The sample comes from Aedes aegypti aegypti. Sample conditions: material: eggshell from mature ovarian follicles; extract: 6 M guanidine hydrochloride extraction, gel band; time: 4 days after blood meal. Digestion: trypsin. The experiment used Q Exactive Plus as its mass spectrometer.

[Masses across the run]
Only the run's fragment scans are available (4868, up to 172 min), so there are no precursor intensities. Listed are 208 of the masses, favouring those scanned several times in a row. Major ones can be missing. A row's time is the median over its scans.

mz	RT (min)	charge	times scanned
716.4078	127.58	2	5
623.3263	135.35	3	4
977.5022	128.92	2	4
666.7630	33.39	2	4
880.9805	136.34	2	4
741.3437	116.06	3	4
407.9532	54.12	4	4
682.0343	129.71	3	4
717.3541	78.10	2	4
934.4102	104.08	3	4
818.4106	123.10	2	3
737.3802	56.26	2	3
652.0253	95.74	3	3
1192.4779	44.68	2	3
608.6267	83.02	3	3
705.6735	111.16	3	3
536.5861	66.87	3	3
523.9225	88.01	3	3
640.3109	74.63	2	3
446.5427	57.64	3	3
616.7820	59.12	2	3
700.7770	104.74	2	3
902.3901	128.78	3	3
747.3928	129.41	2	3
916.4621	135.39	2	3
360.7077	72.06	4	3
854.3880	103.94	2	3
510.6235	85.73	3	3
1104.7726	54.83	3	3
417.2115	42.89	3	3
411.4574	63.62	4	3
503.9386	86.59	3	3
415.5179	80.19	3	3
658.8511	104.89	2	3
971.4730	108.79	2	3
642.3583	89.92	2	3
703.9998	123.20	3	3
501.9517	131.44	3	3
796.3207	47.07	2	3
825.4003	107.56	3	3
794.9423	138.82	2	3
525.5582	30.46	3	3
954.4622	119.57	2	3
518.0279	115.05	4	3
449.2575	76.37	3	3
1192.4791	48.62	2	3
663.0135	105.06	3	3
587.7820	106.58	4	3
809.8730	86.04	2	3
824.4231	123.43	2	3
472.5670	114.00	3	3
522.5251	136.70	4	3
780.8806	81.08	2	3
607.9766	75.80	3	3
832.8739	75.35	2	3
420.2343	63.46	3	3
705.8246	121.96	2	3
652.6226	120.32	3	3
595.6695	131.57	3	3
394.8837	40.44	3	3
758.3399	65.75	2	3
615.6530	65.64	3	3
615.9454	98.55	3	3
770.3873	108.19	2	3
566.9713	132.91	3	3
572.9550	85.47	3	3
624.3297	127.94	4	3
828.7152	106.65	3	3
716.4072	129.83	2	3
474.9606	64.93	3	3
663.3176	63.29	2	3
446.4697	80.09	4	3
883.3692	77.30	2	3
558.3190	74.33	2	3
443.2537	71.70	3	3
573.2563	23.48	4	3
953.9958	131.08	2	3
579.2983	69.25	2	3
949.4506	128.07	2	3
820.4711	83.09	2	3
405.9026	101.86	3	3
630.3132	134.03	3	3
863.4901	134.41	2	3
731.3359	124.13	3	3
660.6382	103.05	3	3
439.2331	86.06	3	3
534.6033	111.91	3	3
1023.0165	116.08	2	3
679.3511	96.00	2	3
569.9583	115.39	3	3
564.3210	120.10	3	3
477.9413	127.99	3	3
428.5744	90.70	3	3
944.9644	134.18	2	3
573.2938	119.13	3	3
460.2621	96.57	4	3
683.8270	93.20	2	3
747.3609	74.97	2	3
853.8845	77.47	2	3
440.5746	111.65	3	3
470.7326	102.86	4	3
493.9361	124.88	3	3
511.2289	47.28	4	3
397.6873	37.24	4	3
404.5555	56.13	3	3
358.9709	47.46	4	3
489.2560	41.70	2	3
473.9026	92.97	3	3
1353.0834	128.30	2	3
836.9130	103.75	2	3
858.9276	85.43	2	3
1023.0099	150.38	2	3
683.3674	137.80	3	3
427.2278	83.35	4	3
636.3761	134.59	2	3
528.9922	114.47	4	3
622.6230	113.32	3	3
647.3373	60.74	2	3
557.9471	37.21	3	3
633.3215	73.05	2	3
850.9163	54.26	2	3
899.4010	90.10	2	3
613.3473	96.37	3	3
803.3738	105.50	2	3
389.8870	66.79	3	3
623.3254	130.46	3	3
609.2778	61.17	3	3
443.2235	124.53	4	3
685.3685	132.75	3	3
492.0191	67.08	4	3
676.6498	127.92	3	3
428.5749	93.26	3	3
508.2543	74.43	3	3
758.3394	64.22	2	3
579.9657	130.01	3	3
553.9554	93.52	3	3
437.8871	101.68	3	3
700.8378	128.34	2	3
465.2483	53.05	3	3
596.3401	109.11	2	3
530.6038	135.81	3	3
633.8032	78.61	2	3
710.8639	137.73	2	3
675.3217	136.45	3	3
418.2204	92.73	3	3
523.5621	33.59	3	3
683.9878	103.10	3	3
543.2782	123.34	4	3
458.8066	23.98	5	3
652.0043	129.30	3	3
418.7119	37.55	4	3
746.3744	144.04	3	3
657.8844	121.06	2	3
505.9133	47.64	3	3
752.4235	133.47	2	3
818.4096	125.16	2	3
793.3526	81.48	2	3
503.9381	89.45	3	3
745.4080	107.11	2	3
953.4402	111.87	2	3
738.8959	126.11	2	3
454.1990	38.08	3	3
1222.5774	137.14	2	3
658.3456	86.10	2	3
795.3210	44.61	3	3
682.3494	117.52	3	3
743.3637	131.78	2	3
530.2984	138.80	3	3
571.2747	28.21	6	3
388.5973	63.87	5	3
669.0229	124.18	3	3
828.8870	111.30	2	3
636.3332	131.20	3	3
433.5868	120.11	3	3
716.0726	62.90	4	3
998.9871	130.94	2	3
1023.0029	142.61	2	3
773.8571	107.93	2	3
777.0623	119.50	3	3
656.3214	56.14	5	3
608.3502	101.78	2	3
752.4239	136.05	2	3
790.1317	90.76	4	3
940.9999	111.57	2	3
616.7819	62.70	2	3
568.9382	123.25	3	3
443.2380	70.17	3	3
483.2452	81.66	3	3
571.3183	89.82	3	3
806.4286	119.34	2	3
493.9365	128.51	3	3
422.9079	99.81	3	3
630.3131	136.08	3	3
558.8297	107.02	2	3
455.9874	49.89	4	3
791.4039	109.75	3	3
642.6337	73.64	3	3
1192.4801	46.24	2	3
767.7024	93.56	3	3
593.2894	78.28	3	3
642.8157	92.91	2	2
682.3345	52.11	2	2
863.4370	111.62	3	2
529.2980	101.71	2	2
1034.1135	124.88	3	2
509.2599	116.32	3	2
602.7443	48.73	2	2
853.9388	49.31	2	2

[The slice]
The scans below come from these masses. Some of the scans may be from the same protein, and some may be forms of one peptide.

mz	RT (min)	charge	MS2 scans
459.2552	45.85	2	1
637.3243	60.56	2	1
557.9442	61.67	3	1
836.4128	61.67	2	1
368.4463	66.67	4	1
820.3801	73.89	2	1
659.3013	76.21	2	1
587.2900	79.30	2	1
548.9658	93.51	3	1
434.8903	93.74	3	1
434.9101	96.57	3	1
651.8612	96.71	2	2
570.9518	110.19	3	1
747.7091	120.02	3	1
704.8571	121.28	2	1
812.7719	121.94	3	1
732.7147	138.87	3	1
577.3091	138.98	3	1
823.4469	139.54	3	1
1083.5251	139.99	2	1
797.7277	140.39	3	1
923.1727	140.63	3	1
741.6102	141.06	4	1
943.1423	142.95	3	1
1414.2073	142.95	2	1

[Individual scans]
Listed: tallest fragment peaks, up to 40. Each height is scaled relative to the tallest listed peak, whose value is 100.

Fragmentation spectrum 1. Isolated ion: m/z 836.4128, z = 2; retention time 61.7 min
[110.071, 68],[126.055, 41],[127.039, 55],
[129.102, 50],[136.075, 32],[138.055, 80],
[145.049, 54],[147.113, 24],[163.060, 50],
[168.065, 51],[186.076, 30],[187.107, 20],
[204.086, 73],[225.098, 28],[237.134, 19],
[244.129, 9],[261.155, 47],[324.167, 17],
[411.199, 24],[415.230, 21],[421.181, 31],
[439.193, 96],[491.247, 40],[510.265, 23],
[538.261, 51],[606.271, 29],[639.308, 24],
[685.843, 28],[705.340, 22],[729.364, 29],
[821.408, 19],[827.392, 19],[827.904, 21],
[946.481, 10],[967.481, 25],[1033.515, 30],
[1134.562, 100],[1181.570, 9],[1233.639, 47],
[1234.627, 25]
Potential peptides:
1) DVSHVTSLQVDTENK, firm, 99%
Identified fragments: 147.113 -> y1, 261.155 -> y2, 491.247 -> y4, 606.271 -> y5, 705.340 -> y6, 946.481 -> y8, 1033.515 -> y9, 1134.562 -> y10, 1233.639 -> y11, 685.843 -> y12(2+), 729.364 -> y13(2+), 439.193 -> b4, 538.261 -> b5, 639.308 -> b6, 967.481 -> b9, 1181.570 -> b11, 129.102 -> y1-H2O, 244.129 -> y2-NH3, 421.181 -> b4-H2O, 821.408 -> b8-H2O, 187.107 -> a2, 411.199 -> a4, 510.265 -> a5, 827.904 -> p-NH3(2+), 225.098 -> int. SH, 237.134 -> int. HV, 324.167 -> int. VSH, 110.071 -> immonium H

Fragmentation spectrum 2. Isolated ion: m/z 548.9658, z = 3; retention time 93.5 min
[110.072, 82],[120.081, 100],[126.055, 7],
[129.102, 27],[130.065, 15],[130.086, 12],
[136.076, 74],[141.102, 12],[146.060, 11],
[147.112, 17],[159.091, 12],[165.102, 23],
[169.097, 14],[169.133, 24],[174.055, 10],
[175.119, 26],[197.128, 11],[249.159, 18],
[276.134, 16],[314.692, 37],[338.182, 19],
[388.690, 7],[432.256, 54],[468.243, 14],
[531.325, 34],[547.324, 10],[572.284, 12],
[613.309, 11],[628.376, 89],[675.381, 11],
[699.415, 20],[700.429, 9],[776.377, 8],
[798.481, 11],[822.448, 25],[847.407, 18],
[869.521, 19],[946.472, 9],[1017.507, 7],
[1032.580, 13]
Potential peptides:
1) FQSIHYAVAPVGSLR, firm, 99%
Identified fragments: 175.119 -> y1, 432.256 -> y4, 531.325 -> y5, 628.376 -> y6, 314.692 -> y6(2+), 699.415 -> y7, 798.481 -> y8, 869.521 -> y9, 1032.580 -> y10, 276.134 -> b2, 613.309 -> b5, 776.377 -> b6, 388.690 -> b6(2+), 847.407 -> b7, 946.472 -> b8, 1017.507 -> b9, 141.102 -> int. AP-CO, 169.097 -> int. AP, 169.133 -> int. PV-CO, 197.128 -> int. PV, 338.182 -> int. SIH, 110.072 -> immonium H, 120.081 -> immonium F, 136.076 -> immonium Y

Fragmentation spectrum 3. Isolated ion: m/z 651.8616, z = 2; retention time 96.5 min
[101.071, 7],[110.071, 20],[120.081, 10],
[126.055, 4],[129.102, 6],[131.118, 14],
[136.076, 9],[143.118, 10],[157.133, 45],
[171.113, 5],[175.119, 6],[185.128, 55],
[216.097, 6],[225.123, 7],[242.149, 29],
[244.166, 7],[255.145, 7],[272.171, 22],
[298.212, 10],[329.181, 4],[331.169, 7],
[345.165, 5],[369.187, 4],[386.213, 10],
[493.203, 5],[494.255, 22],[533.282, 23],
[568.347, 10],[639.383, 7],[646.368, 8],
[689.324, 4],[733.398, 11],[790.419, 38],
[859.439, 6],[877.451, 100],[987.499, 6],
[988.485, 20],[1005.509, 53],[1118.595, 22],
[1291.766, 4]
Potential peptides:
1) AIIQSGSIFNPR, firm, 99%
Identified fragments: 175.119 -> y1, 272.171 -> y2, 386.213 -> y3, 533.282 -> y4, 646.368 -> y5, 733.398 -> y6, 790.419 -> y7, 877.451 -> y8, 1005.509 -> y9, 1118.595 -> y10, 185.128 -> b2, 298.212 -> b3, 255.145 -> y2-NH3, 369.187 -> y3-NH3, 859.439 -> y8-H2O, 987.499 -> y9-H2O, 988.485 -> y9-NH3, 494.255 -> y9-H2O(2+), 157.133 -> a2, 216.097 -> int. QS, 242.149 -> int. IQ, 329.181 -> int. IQS, 101.071 -> immonium Q, 120.081 -> immonium F

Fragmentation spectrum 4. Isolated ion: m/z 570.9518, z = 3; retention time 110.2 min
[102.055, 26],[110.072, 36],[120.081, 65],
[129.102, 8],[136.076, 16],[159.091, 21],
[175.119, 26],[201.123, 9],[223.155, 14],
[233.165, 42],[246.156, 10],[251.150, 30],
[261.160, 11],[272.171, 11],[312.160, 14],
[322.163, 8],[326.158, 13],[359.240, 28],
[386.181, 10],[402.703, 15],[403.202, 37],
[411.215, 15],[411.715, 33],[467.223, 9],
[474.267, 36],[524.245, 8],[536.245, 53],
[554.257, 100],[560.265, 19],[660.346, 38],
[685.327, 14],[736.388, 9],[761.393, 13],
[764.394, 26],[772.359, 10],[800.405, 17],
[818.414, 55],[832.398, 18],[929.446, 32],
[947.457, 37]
Potential peptides:
1) HLTDSPLEGTWDIAR, firm, 99%
Identified fragments: 175.119 -> y1, 246.156 -> y2, 359.240 -> y3, 474.267 -> y4, 660.346 -> y5, 761.393 -> y6, 818.414 -> y7, 947.457 -> y8, 251.150 -> b2, 467.223 -> b4, 554.257 -> b5, 326.158 -> b6(2+), 764.394 -> b7, 322.163 -> y5-NH3(2+), 800.405 -> y7-H2O, 929.446 -> y8-H2O, 536.245 -> b5-H2O, 223.155 -> a2, 102.055 -> immonium E, 110.072 -> immonium H, 159.091 -> immonium W

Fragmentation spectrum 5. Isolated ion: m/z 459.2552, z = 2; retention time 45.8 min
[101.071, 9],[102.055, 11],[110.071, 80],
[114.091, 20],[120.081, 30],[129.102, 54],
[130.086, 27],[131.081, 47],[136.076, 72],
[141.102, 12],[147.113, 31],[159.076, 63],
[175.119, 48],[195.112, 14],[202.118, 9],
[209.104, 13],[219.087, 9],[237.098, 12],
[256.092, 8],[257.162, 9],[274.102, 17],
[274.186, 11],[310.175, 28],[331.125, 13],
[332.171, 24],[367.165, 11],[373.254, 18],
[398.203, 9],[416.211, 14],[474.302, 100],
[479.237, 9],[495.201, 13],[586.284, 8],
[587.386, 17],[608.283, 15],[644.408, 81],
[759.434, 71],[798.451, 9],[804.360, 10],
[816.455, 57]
Potential peptides:
1) TGDGLTVVR, firm, 99%
Identified fragments: 175.119 -> y1, 274.186 -> y2, 373.254 -> y3, 474.302 -> y4, 587.386 -> y5, 644.408 -> y6, 759.434 -> y7, 816.455 -> y8, 159.076 -> b2, 274.102 -> b3, 331.125 -> b4, 257.162 -> y2-NH3, 798.451 -> y8-H2O, 256.092 -> b3-H2O, 131.081 -> a2

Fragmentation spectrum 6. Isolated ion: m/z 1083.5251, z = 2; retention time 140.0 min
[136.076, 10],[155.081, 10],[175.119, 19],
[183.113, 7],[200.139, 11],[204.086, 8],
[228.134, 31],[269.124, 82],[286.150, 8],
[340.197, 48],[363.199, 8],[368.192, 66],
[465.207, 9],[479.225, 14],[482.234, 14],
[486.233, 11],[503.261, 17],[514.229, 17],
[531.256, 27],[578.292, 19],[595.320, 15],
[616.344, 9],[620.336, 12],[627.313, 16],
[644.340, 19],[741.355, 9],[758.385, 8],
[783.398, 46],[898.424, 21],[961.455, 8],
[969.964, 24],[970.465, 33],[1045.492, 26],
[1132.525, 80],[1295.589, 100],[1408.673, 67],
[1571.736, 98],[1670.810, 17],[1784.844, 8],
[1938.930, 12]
Potential peptides:
1) INPGNVYLYSFDYSSSLAR, firm, 99%
Identified fragments: 175.119 -> y1, 620.336 -> y6, 783.398 -> y7, 898.424 -> y8, 1045.492 -> y9, 1132.525 -> y10, 1295.589 -> y11, 1408.673 -> y12, 1571.736 -> y13, 1670.810 -> y14, 1784.844 -> y15, 1938.930 -> y17, 969.964 -> y17(2+), 228.134 -> b2, 595.320 -> b6, 758.385 -> b7, 961.455 -> y17-NH3(2+), 479.225 -> b5-NH3, 578.292 -> b6-NH3, 741.355 -> b7-NH3, 200.139 -> a2, 155.081 -> int. PG, 269.124 -> int. NPG, 368.192 -> int. PGNV, 531.256 -> int. PGNVY, 644.340 -> int. PGNVYL, 136.076 -> immonium Y, 970.465 -> y17(2+) iso1

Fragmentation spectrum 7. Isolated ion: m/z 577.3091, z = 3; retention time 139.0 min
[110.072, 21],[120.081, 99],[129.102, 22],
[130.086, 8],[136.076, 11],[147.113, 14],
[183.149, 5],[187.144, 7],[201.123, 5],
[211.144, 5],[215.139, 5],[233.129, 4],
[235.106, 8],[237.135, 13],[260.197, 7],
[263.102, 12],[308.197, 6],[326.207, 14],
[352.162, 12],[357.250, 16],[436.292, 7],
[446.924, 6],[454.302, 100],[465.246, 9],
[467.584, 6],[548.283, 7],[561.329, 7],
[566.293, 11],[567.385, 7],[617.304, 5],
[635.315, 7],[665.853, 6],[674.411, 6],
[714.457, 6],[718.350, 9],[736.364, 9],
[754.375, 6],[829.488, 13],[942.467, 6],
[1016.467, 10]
Potential peptides:
1) VHDLTSTFDFIPPLK, firm, 99%
Identified fragments: 147.113 -> y1, 260.197 -> y2, 357.250 -> y3, 454.302 -> y4, 567.385 -> y5, 714.457 -> y6, 829.488 -> y7, 237.135 -> b2, 352.162 -> b3, 465.246 -> b4, 233.129 -> b4(2+), 566.293 -> b5, 754.375 -> b7, 1016.467 -> b9, 129.102 -> y1-H2O, 130.086 -> y1-NH3, 436.292 -> y4-H2O, 548.283 -> b5-H2O, 635.315 -> b6-H2O, 736.364 -> b7-H2O, 183.149 -> int. IP-CO, 187.144 -> int. LT-CO, 211.144 -> int. IP, 215.139 -> int. LT, 235.106 -> int. FD-CO, 263.102 -> int. FD, 308.197 -> int. IPP, 110.072 -> immonium H, 120.081 -> immonium F

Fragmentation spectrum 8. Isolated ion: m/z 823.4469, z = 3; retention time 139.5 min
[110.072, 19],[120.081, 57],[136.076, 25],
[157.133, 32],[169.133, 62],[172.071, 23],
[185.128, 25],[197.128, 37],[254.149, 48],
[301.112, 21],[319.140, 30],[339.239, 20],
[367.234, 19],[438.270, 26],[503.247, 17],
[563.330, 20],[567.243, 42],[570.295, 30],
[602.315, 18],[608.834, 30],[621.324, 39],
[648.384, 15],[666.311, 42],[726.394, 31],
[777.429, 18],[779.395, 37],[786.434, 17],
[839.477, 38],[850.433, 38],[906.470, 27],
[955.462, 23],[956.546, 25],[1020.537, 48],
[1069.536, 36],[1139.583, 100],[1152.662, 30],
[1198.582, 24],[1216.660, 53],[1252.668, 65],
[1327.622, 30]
Potential peptides:
1) AIIQHYLGQDIPVGLAIVSEM[+15.9949]GK, tentative, 50%
2) AILQHYLGQDIPVGLAIVSEM[+15.9949]GK, tentative, 50%
Identified fragments, taking the likeliest candidate: 567.243 -> y5, 666.311 -> y6, 779.395 -> y7, 850.433 -> y8, 1020.537 -> y10, 1216.660 -> y12, 608.834 -> y12(2+), 185.128 -> b2, 563.330 -> b5, 726.394 -> b6, 839.477 -> b7, 1139.583 -> b10, 570.295 -> b10(2+), 1252.668 -> b11, 503.247 -> y5-CH4SO, 602.315 -> y6-CH4SO, 786.434 -> y8-CH4SO, 956.546 -> y10-CH4SO, 1152.662 -> y12-CH4SO, 157.133 -> a2, 169.133 -> int. PV-CO, 197.128 -> int. PV, 254.149 -> int. PVG, 301.112 -> int. GQD, 367.234 -> int. IPVG, 438.270 -> int. PVGLA, 110.072 -> immonium H, 136.076 -> immonium Y

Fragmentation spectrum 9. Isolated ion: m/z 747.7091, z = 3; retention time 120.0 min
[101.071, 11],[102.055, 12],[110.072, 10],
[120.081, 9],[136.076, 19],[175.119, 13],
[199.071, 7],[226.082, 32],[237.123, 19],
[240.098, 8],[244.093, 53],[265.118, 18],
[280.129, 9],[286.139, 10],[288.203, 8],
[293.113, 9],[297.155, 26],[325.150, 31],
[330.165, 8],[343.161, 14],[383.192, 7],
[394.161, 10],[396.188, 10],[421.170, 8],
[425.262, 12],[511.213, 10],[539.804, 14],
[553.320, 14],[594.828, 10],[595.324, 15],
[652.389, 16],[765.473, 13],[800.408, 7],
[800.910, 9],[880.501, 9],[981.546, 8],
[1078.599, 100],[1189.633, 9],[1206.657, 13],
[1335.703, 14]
Potential peptides:
1) ENVADITYEQPTDIVQHIR, firm, 99%
Identified fragments: 175.119 -> y1, 288.203 -> y2, 425.262 -> y3, 553.320 -> y4, 652.389 -> y5, 765.473 -> y6, 880.501 -> y7, 981.546 -> y8, 1078.599 -> y9, 539.804 -> y9(2+), 1206.657 -> y10, 1335.703 -> y11, 800.408 -> y13(2+), 244.093 -> b2, 343.161 -> b3, 1189.633 -> y10-NH3, 594.828 -> y10-H2O(2+), 595.324 -> y10-NH3(2+), 226.082 -> b2-H2O, 325.150 -> b3-H2O, 396.188 -> b4-H2O, 511.213 -> b5-H2O, 102.055 -> a1, 237.123 -> int. TY-CO, 265.118 -> int. TY, 286.139 -> int. VAD, 293.113 -> int. YE, 330.165 -> int. DIT, 394.161 -> int. TYE, 421.170 -> int. YEQ, 101.071 -> immonium Q, 110.072 -> immonium H, 136.076 -> immonium Y, 800.910 -> y13(2+) iso1

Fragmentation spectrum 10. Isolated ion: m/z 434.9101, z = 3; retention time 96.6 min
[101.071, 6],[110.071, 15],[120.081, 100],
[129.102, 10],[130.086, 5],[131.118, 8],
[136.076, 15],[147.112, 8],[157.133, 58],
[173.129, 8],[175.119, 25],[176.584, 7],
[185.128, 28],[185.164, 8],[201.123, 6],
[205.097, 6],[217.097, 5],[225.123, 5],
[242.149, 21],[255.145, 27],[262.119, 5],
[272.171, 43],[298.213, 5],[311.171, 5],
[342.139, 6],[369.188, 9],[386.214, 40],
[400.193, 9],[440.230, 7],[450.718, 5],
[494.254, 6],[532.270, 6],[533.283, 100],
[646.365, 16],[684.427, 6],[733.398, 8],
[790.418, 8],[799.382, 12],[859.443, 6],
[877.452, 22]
Same neutral mass as scan 3, at another charge and at about the same time. Recurring here: scan 3's y1, y2, y3, y4, y5, y6, y7 and y8.
Potential peptides:
1) AIIQSGSIFNPR, firm, 99%
Identified fragments: 175.119 -> y1, 272.171 -> y2, 386.214 -> y3, 533.283 -> y4, 646.365 -> y5, 733.398 -> y6, 790.418 -> y7, 877.452 -> y8, 185.128 -> b2, 298.213 -> b3, 255.145 -> y2-NH3, 369.188 -> y3-NH3, 859.443 -> y8-H2O, 494.254 -> y9-H2O(2+), 157.133 -> a2, 173.129 -> int. SI-CO, 201.123 -> int. SI, 242.149 -> int. IQ, 262.119 -> int. FN, 101.071 -> immonium Q, 120.081 -> immonium F

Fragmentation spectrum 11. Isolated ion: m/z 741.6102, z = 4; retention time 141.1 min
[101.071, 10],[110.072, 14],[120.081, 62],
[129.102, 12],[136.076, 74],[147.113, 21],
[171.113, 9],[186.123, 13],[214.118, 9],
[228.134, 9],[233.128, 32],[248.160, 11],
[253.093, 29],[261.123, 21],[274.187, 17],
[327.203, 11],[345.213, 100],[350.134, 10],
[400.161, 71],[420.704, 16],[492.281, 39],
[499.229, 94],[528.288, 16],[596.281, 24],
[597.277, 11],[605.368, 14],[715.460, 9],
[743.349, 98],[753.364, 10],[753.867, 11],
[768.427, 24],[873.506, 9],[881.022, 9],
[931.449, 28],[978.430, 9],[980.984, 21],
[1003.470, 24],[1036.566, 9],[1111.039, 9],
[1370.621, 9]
Potential peptides:
1) DHFVPFPYVGAVEHEDDLQYLFPTK, firm, 99%
Identified fragments: 147.113 -> y1, 248.160 -> y2, 345.213 -> y3, 492.281 -> y4, 605.368 -> y5, 768.427 -> y6, 753.364 -> y12(2+), 931.449 -> y16(2+), 980.984 -> y17(2+), 1111.039 -> y19(2+), 253.093 -> b2, 400.161 -> b3, 499.229 -> b4, 596.281 -> b5, 743.349 -> b6, 420.704 -> b7(2+), 1003.470 -> b8, 129.102 -> y1-H2O, 327.203 -> y3-H2O, 171.113 -> int. AV, 228.134 -> int. VGA, 233.128 -> int. PY-CO, 261.123 -> int. PY, 101.071 -> immonium Q, 110.072 -> immonium H, 120.081 -> immonium F, 136.076 -> immonium Y, 753.867 -> y12(2+) iso1

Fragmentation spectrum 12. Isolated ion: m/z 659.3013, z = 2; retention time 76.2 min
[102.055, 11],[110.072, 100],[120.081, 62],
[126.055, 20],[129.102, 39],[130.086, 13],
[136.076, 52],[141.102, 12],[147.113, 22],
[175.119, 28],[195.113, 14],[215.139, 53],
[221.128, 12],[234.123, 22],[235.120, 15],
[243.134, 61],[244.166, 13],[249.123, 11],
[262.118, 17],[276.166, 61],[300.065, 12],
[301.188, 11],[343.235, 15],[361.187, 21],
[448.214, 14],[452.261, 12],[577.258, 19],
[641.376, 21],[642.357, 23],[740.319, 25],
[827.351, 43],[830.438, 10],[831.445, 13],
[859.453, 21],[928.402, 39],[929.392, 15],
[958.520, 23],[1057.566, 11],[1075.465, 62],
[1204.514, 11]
Potential peptides:
1) IEFTSYEGDTR, firm, 99%
Identified fragments: 175.119 -> y1, 276.166 -> y2, 448.214 -> y4, 577.258 -> y5, 740.319 -> y6, 827.351 -> y7, 928.402 -> y8, 1075.465 -> y9, 1204.514 -> y10, 243.134 -> b2, 215.139 -> a2, 221.128 -> int. FT-CO, 249.123 -> int. FT, 102.055 -> immonium E, 120.081 -> immonium F, 136.076 -> immonium Y

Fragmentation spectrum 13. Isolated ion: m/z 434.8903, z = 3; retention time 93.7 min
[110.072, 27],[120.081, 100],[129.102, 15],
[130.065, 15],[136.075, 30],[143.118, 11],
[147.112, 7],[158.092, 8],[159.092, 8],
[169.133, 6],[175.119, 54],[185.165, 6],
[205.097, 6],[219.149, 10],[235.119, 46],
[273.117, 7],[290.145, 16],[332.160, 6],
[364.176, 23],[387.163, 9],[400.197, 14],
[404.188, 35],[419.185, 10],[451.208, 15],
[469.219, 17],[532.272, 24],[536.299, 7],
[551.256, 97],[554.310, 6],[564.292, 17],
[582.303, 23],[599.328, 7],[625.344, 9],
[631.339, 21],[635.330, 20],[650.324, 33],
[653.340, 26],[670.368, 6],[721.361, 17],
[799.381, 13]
Potential peptides:
1) HPFSIAVFNDR, firm, 99%
Identified fragments: 175.119 -> y1, 290.145 -> y2, 404.188 -> y3, 551.256 -> y4, 650.324 -> y5, 721.361 -> y6, 235.119 -> b2, 469.219 -> b4, 582.303 -> b5, 653.340 -> b6, 158.092 -> y1-NH3, 273.117 -> y2-NH3, 387.163 -> y3-NH3, 364.176 -> b3-H2O, 451.208 -> b4-H2O, 564.292 -> b5-H2O, 635.330 -> b6-H2O, 554.310 -> a5, 625.344 -> a6, 332.160 -> int. PFS, 110.072 -> immonium H, 120.081 -> immonium F
Probably mixed in: KGLNWAVLEDR, 3+, precursor 434.24. Ions: 419.185 -> y3, 532.272 -> y4, 599.328 -> b5, 631.339 -> y5, 670.368 -> b6

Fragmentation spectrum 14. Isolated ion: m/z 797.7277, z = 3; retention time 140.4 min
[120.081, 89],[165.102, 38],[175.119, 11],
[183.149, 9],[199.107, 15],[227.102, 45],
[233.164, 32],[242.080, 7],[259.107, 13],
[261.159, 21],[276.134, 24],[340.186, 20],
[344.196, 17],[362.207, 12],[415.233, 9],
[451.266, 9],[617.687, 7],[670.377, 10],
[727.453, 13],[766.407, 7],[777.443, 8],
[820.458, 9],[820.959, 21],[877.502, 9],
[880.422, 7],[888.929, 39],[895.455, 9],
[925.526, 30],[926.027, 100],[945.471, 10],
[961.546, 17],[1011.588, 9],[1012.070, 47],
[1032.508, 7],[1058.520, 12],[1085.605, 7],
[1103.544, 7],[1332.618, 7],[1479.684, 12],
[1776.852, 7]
Potential peptides:
1) FQPELPTVFNDAHELSDYIR, firm, 99%
Identified fragments: 175.119 -> y1, 451.266 -> y3, 766.407 -> y6, 895.455 -> y7, 1032.508 -> y8, 1103.544 -> y9, 1332.618 -> y11, 1479.684 -> y12, 1776.852 -> y15, 888.929 -> y15(2+), 945.471 -> y16(2+), 1058.520 -> y18(2+), 276.134 -> b2, 880.422 -> y15-NH3(2+), 259.107 -> b2-NH3, 340.186 -> int. PEL, 120.081 -> immonium F

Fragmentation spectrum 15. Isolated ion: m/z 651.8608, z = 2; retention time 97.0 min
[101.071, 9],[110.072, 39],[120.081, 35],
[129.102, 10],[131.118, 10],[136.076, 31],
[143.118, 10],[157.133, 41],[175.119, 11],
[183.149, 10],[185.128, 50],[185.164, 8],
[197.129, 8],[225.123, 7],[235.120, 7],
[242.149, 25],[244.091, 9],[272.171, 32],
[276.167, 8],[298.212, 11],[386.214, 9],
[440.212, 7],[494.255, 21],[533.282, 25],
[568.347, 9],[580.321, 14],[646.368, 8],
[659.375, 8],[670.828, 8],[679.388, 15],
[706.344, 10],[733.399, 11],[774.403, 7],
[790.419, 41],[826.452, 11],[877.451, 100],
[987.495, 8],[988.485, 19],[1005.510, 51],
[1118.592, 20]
The same neutral mass as scan 10, in a different charge state and at about the same time. Recurring here: that scan's y1, y2, y3, y4, y5, y6, y7 and y8.
Potential peptides:
1) AIIQSGSIFNPR, firm, 99%
Identified fragments: 175.119 -> y1, 272.171 -> y2, 386.214 -> y3, 533.282 -> y4, 646.368 -> y5, 733.399 -> y6, 790.419 -> y7, 877.451 -> y8, 1005.510 -> y9, 1118.592 -> y10, 185.128 -> b2, 298.212 -> b3, 987.495 -> y9-H2O, 988.485 -> y9-NH3, 494.255 -> y9-H2O(2+), 157.133 -> a2, 242.149 -> int. IQ, 101.071 -> immonium Q, 120.081 -> immonium F

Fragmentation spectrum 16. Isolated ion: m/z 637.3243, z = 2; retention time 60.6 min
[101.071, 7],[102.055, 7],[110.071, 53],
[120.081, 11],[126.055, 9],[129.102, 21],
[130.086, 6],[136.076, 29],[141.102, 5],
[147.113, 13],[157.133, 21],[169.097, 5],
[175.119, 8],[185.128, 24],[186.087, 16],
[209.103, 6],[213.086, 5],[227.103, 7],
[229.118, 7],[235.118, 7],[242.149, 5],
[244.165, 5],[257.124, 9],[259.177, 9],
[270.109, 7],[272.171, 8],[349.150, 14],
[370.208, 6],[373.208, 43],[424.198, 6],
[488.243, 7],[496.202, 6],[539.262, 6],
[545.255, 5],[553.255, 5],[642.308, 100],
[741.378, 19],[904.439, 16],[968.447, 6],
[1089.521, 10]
Potential peptides:
1) LAGQYVPGDPEK, firm, 99%
Identified fragments: 147.113 -> y1, 373.208 -> y3, 545.255 -> y5, 642.308 -> y6, 741.378 -> y7, 904.439 -> y8, 1089.521 -> y10, 185.128 -> b2, 242.149 -> b3, 370.208 -> b4, 129.102 -> y1-H2O, 130.086 -> y1-NH3, 157.133 -> a2, 186.087 -> int. GQ, 213.086 -> int. DP, 227.103 -> int. PE, 257.124 -> int. AGQ, 270.109 -> int. PGD, 349.150 -> int. GQY, 496.202 -> int. PGDPE, 101.071 -> immonium Q, 102.055 -> immonium E, 136.076 -> immonium Y

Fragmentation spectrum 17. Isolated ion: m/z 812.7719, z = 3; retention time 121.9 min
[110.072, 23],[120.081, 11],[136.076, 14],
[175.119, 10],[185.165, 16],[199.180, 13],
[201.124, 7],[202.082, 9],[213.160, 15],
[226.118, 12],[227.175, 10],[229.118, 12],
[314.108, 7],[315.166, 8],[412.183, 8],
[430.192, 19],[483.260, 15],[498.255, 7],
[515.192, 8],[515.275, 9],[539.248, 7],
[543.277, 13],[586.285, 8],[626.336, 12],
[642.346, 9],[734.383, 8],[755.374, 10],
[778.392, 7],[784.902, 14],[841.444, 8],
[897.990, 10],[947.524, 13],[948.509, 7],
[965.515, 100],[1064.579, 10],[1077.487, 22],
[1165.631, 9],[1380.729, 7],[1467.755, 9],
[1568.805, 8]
Potential peptides:
1) LDSNIVLITSGGTTVPLEHNTVR, firm, 99%
Identified fragments: 175.119 -> y1, 626.336 -> y5, 755.374 -> y6, 965.515 -> y8, 483.260 -> y8(2+), 1064.579 -> y9, 1165.631 -> y10, 1380.729 -> y13, 1467.755 -> y14, 734.383 -> y14(2+), 1568.805 -> y15, 784.902 -> y15(2+), 841.444 -> y16(2+), 897.990 -> y17(2+), 947.524 -> y18(2+), 229.118 -> b2, 430.192 -> b4, 543.277 -> b5, 642.346 -> b6, 412.183 -> b4-H2O, 201.124 -> a2, 185.165 -> int. IV-CO, 199.180 -> int. LI-CO, 202.082 -> int. SN, 213.160 -> int. IV, 227.175 -> int. LI, 315.166 -> int. SNI, 110.072 -> immonium H

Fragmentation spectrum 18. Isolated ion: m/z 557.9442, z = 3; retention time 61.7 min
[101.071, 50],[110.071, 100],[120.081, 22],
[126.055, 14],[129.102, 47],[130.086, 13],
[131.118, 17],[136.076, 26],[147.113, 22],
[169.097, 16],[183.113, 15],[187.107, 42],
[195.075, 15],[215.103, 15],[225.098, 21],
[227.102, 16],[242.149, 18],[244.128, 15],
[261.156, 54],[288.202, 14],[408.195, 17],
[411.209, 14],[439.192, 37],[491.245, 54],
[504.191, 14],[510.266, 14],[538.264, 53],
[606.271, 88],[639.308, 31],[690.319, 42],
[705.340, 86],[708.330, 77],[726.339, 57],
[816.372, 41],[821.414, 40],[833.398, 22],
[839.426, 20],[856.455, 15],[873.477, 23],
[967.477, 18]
The same neutral mass as scan 1, in a different charge state and at about the same time. Shared peaks include scan 1's b5, b6, b9, y1, y2, y4, y5 and y6.
Potential peptides:
1) DVSHVTSLQVDTENK, firm, 99%
Identified fragments: 147.113 -> y1, 261.156 -> y2, 491.245 -> y4, 606.271 -> y5, 705.340 -> y6, 833.398 -> y7, 215.103 -> b2, 439.192 -> b4, 538.264 -> b5, 639.308 -> b6, 726.339 -> b7, 839.426 -> b8, 967.477 -> b9, 129.102 -> y1-H2O, 130.086 -> y1-NH3, 244.128 -> y2-NH3, 816.372 -> y7-NH3, 408.195 -> y7-H2O(2+), 708.330 -> b7-H2O, 821.414 -> b8-H2O, 411.209 -> b8-H2O(2+), 187.107 -> a2, 510.266 -> a5, 225.098 -> int. SH, 242.149 -> int. LQ, 101.071 -> immonium Q, 110.071 -> immonium H

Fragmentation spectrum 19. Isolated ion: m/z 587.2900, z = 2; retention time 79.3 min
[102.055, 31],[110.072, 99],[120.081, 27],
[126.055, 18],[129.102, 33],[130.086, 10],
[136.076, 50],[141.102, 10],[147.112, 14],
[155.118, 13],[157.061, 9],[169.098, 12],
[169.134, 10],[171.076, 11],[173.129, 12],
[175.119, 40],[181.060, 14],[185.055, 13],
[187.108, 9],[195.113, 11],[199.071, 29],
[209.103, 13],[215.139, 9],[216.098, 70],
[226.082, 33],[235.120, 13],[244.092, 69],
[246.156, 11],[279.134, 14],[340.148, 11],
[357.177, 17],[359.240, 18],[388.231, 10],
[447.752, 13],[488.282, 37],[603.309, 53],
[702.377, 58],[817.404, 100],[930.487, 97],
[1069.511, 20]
Potential peptides:
1) NELDVDEIAR, firm, 99%
Identified fragments: 175.119 -> y1, 246.156 -> y2, 359.240 -> y3, 488.282 -> y4, 603.309 -> y5, 702.377 -> y6, 817.404 -> y7, 930.487 -> y8, 244.092 -> b2, 357.177 -> b3, 226.082 -> b2-H2O, 340.148 -> b3-NH3, 216.098 -> a2, 102.055 -> immonium E

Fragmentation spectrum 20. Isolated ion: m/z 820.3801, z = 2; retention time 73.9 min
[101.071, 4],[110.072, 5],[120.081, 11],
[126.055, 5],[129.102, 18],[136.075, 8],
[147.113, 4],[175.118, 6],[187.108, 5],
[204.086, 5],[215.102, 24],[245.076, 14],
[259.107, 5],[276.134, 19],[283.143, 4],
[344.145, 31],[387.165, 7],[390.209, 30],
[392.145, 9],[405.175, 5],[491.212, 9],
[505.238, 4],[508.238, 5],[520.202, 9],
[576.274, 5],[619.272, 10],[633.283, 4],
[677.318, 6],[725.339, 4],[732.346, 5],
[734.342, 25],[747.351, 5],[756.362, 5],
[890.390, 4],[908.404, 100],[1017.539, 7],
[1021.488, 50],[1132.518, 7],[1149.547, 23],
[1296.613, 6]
Potential peptides:
1) VDEFQISSGTADGGTR, firm, 99%
Identified fragments: 175.118 -> y1, 390.209 -> y4, 505.238 -> y5, 576.274 -> y6, 677.318 -> y7, 734.342 -> y8, 908.404 -> y10, 1021.488 -> y11, 1149.547 -> y12, 1296.613 -> y13, 215.102 -> b2, 344.145 -> b3, 491.212 -> b4, 619.272 -> b5, 890.390 -> y10-H2O, 1132.518 -> y12-NH3, 187.108 -> a2, 245.076 -> int. DE, 276.134 -> int. FQ, 387.165 -> int. EFQ-H2O, 392.145 -> int. DEF, 405.175 -> int. EFQ, 520.202 -> int. DEFQ, 101.071 -> immonium Q, 120.081 -> immonium F

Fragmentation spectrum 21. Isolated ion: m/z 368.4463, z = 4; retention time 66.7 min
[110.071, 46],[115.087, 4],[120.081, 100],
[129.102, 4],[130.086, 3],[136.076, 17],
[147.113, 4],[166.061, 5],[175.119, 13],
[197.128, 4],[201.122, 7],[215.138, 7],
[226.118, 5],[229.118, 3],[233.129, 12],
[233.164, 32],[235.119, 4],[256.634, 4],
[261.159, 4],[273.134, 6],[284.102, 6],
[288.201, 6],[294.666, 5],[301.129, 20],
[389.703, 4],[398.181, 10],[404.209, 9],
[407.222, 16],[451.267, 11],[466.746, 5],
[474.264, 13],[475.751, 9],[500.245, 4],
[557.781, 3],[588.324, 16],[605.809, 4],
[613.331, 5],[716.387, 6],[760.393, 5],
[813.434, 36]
Potential peptides:
1) LFPYHPQHYLR, firm, 99%
Identified fragments: 175.119 -> y1, 288.201 -> y2, 451.267 -> y3, 588.324 -> y4, 294.666 -> y4(2+), 716.387 -> y5, 813.434 -> y6, 407.222 -> y6(2+), 475.751 -> y7(2+), 605.809 -> y9(2+), 404.209 -> y9(3+), 261.159 -> b2, 233.164 -> a2, 226.118 -> int. PQ, 235.119 -> int. HP, 273.134 -> int. YH-CO, 301.129 -> int. YH, 398.181 -> int. PYH, 110.071 -> immonium H, 120.081 -> immonium F, 136.076 -> immonium Y

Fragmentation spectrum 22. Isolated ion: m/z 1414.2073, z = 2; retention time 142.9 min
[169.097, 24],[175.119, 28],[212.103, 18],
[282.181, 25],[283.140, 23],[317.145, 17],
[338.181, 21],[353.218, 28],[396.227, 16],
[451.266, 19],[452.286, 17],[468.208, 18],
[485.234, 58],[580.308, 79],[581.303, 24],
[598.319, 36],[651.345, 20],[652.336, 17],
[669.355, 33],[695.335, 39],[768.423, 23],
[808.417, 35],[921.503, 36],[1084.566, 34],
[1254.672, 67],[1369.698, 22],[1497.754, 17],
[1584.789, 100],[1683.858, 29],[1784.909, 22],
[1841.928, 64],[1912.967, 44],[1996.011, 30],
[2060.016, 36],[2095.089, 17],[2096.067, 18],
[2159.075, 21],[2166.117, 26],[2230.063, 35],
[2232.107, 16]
Potential peptides:
1) TTNPAIAVM[+15.9949]AGTVSQDGLYLLDELYR, firm, 99%
Identified fragments: 175.119 -> y1, 338.181 -> y2, 451.266 -> y3, 580.308 -> y4, 695.335 -> y5, 808.417 -> y6, 921.503 -> y7, 1084.566 -> y8, 1254.672 -> y10, 1369.698 -> y11, 1497.754 -> y12, 1584.789 -> y13, 1683.858 -> y14, 1784.909 -> y15, 1841.928 -> y16, 1912.967 -> y17, 2159.075 -> y19, 317.145 -> b3, 485.234 -> b5, 598.319 -> b6, 669.355 -> b7, 768.423 -> b8, 1996.011 -> y18-CH4SO, 2166.117 -> y20-CH4SO, 468.208 -> b5-NH3, 651.345 -> b7-H2O, 169.097 -> int. PA, 212.103 -> int. NP, 282.181 -> int. PAI, 283.140 -> int. NPA, 353.218 -> int. PAIA, 396.227 -> int. NPAI, 452.286 -> int. PAIAV

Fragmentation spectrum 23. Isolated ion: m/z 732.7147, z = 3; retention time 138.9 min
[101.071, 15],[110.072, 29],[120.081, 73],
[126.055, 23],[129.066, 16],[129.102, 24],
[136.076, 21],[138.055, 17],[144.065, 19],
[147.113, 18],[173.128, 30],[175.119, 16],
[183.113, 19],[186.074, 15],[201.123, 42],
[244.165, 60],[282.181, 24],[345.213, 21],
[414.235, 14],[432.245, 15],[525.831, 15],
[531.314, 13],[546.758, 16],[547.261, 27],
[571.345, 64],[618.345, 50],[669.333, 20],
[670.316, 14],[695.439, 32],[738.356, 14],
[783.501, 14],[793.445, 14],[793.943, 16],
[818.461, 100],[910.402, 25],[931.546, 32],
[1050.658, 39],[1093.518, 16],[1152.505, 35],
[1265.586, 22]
Potential peptides:
1) GANPGFHEAVGDLLSLSVSTPK, good, 90%
Identified fragments: 147.113 -> y1, 244.165 -> y2, 345.213 -> y3, 432.245 -> y4, 531.314 -> y5, 618.345 -> y6, 818.461 -> y8, 931.546 -> y9, 129.066 -> b2, 1152.505 -> b12, 1265.586 -> b13, 129.102 -> y1-H2O, 414.235 -> y4-H2O, 101.071 -> a2, 173.128 -> int. LS-CO, 183.113 -> int. LS-H2O, 201.123 -> int. LS, 110.072 -> immonium H, 120.081 -> immonium F

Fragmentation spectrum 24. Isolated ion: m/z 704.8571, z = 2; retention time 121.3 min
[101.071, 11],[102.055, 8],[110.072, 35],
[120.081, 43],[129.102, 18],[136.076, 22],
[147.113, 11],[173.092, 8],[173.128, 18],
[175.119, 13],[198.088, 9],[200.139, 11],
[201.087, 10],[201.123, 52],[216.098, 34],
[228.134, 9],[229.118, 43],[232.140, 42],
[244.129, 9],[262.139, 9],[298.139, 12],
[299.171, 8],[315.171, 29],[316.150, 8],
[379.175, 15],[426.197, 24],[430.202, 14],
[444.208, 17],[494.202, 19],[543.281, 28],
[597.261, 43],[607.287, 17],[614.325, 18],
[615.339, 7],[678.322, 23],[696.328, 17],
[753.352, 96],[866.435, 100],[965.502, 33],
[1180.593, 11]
Potential peptides:
1) DLSQVIGVSYDGR, firm, 99%
Identified fragments: 175.119 -> y1, 232.140 -> y2, 597.261 -> y5, 696.328 -> y6, 753.352 -> y7, 866.435 -> y8, 965.502 -> y9, 1180.593 -> y11, 229.118 -> b2, 316.150 -> b3, 444.208 -> b4, 543.281 -> b5, 678.322 -> y6-H2O, 298.139 -> b3-H2O, 426.197 -> b4-H2O, 201.123 -> a2, 198.088 -> int. SQ-H2O, 200.139 -> int. QV-CO, 216.098 -> int. SQ, 228.134 -> int. QV, 244.129 -> int. GVS, 101.071 -> immonium Q, 136.076 -> immonium Y

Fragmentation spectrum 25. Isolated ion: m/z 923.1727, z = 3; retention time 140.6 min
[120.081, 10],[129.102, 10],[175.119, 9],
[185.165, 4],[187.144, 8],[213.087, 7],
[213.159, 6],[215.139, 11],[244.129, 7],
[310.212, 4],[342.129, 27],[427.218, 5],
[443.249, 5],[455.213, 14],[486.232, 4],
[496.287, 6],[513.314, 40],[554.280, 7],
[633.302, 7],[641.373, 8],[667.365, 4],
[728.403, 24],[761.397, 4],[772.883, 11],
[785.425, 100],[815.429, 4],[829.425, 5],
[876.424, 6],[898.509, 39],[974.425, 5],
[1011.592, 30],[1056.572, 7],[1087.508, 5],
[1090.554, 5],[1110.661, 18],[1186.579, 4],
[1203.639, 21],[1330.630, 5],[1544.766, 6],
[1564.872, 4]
Potential peptides:
1) ITIDKPPYGAFPDEIVLLGSQPLQR, firm, 99%
Identified fragments: 175.119 -> y1, 513.314 -> y4, 641.373 -> y5, 728.403 -> y6, 785.425 -> y7, 898.509 -> y8, 1011.592 -> y9, 1110.661 -> y10, 1564.872 -> y14, 215.139 -> b2, 443.249 -> b4, 1056.572 -> b10, 1203.639 -> b11, 1544.766 -> b14, 772.883 -> b14(2+), 829.425 -> b15(2+), 496.287 -> y4-NH3, 310.212 -> b3-H2O, 187.144 -> a2, 185.165 -> int. IV-CO, 213.087 -> int. PD, 213.159 -> int. IV, 244.129 -> int. DK, 342.129 -> int. PDE, 455.213 -> int. PDEI, 486.232 -> int. PPYGA, 554.280 -> int. PDEIV, 633.302 -> int. PPYGAF, 667.365 -> int. PDEIVL, 120.081 -> immonium F

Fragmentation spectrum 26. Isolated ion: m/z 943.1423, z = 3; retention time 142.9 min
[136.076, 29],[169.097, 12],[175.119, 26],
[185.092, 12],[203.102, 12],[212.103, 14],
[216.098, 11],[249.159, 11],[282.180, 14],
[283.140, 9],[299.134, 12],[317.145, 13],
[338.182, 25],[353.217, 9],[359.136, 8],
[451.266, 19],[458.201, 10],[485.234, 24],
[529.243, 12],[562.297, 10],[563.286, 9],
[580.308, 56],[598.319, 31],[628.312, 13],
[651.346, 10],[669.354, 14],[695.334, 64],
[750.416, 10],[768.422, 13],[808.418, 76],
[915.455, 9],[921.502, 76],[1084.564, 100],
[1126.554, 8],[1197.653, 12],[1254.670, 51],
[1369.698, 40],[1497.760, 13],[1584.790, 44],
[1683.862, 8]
The same neutral mass as scan 22, at another charge and at about the same time. Recurring here: that scan's y6, y7, y8, y10, y11, y12, y13 and y14.
Potential peptides:
1) TTNPAIAVM[+15.9949]AGTVSQDGLYLLDELYR, firm, 99%
Identified fragments: 175.119 -> y1, 338.182 -> y2, 451.266 -> y3, 580.308 -> y4, 695.334 -> y5, 808.418 -> y6, 921.502 -> y7, 1084.564 -> y8, 1197.653 -> y9, 1254.670 -> y10, 1369.698 -> y11, 1497.760 -> y12, 1584.790 -> y13, 1683.862 -> y14, 203.102 -> b2, 317.145 -> b3, 485.234 -> b5, 598.319 -> b6, 669.354 -> b7, 768.422 -> b8, 915.455 -> b9, 562.297 -> y4-H2O, 563.286 -> y4-NH3, 185.092 -> b2-H2O, 299.134 -> b3-H2O, 651.346 -> b7-H2O, 750.416 -> b8-H2O, 1126.554 -> b12-H2O, 169.097 -> int. PA, 212.103 -> int. NP, 216.098 -> int. TN, 282.180 -> int. PAI, 283.140 -> int. NPA, 353.217 -> int. PAIA, 136.076 -> immonium Y

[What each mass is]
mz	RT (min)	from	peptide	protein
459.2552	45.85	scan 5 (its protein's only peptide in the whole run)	TGDGLTVVR	Electron transfer flavoprotein subunit beta (A0A903VNA7) (rests on one peptide)
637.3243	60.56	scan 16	LAGQYVPGDPEK	Angiotensin-converting enzyme (A0A1S4G6R4)
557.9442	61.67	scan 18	DVSHVTSLQVDTENK	AAEL007657-PA (Q171G8)
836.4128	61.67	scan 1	DVSHVTSLQVDTENK	AAEL007657-PA (Q171G8)
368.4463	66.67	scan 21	LFPYHPQHYLR	Carboxylic ester hydrolase (Q17MW9)
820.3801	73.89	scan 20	VDEFQISSGTADGGTR	Histone acetyltransferase type B catalytic subunit (A0A1S4FCY6)
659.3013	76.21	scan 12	IEFTSYEGDTR	AAEL007657-PA (Q171G8)
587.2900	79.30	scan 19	NELDVDEIAR	D7L2
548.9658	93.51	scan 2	FQSIHYAVAPVGSLR	Carboxylic ester hydrolase (Q17MW9)
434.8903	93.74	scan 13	HPFSIAVFNDR	AAEL007657-PA (Q171G8)
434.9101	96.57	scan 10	AIIQSGSIFNPR	Carboxylic ester hydrolase (Q17MW9)
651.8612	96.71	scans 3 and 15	AIIQSGSIFNPR	Carboxylic ester hydrolase (Q17MW9)
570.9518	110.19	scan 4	HLTDSPLEGTWDIAR	Carboxylic ester hydrolase (Q17MW9)
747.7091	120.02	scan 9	ENVADITYEQPTDIVQHIR	Histone acetyltransferase type B catalytic subunit (A0A1S4FCY6)
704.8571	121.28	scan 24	DLSQVIGVSYDGR	AAEL007657-PA (Q171G8)
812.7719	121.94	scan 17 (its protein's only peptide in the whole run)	LDSNIVLITSGGTTVPLEHNTVR	DNA/pantothenate metabolism flavoprotein C-terminal domain-containing protein (A0A903UX22) (rests on one peptide)
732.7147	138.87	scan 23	GANPGFHEAVGDLLSLSVSTPK	Angiotensin-converting enzyme (A0A1S4G6R4)
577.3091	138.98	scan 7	VHDLTSTFDFIPPLK	D7L2
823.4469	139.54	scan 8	AIIQHYLGQDIPVGLAIVSEM[+15.9949]GK (I or L uncertain)	AAEL007657-PA (Q171G8)
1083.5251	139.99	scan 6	INPGNVYLYSFDYSSSLAR	a variant or close relative of Carboxylic ester hydrolase (Q17MW9)
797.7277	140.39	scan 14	FQPELPTVFNDAHELSDYIR	Carboxylic ester hydrolase (Q17MW9)
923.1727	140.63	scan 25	ITIDKPPYGAFPDEIVLLGSQPLQR	AAEL007657-PA (Q171G8)
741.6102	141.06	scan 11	DHFVPFPYVGAVEHEDDLQYLFPTK	Carboxylic ester hydrolase (Q17MW9)
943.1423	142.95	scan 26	TTNPAIAVM[+15.9949]AGTVSQDGLYLLDELYR	Carboxylic ester hydrolase (Q17MW9)
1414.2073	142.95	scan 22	TTNPAIAVM[+15.9949]AGTVSQDGLYLLDELYR	Carboxylic ester hydrolase (Q17MW9)

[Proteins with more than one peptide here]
- Scans 1, 8, 12, 13, 18, 24 and 25: 6 peptides of AAEL007657-PA (AaeL_AAEL007657, Q171G8). These scans cover residues 361-373, 537-547, 746-768, 830-840, 884-908 and 1544-1558 of its 1847 residues.
- Scans 2, 3, 4, 6, 10, 11, 14, 15, 21, 22 and 26: 8 peptides of Carboxylic ester hydrolase (AaeL_AAEL000889, Q17MW9) or of its close relatives.
- Scans 7 and 19: 2 peptides of Long form salivary protein D7L2 (D7L2, Q0IF93). These scans cover residues 115-129 and 231-240 of its 332 residues.
- Scans 9 and 20: 2 peptides of Histone acetyltransferase type B catalytic subunit (AaeL_AAEL006177, A0A1S4FCY6). These scans cover residues 131-146 and 258-276 of its 410 residues.
- Scans 16 and 23: 2 peptides of Angiotensin-converting enzyme (AaeL_AAEL017451, A0A1S4G6R4). These scans cover residues 402-423 and 538-549 of its 635 residues.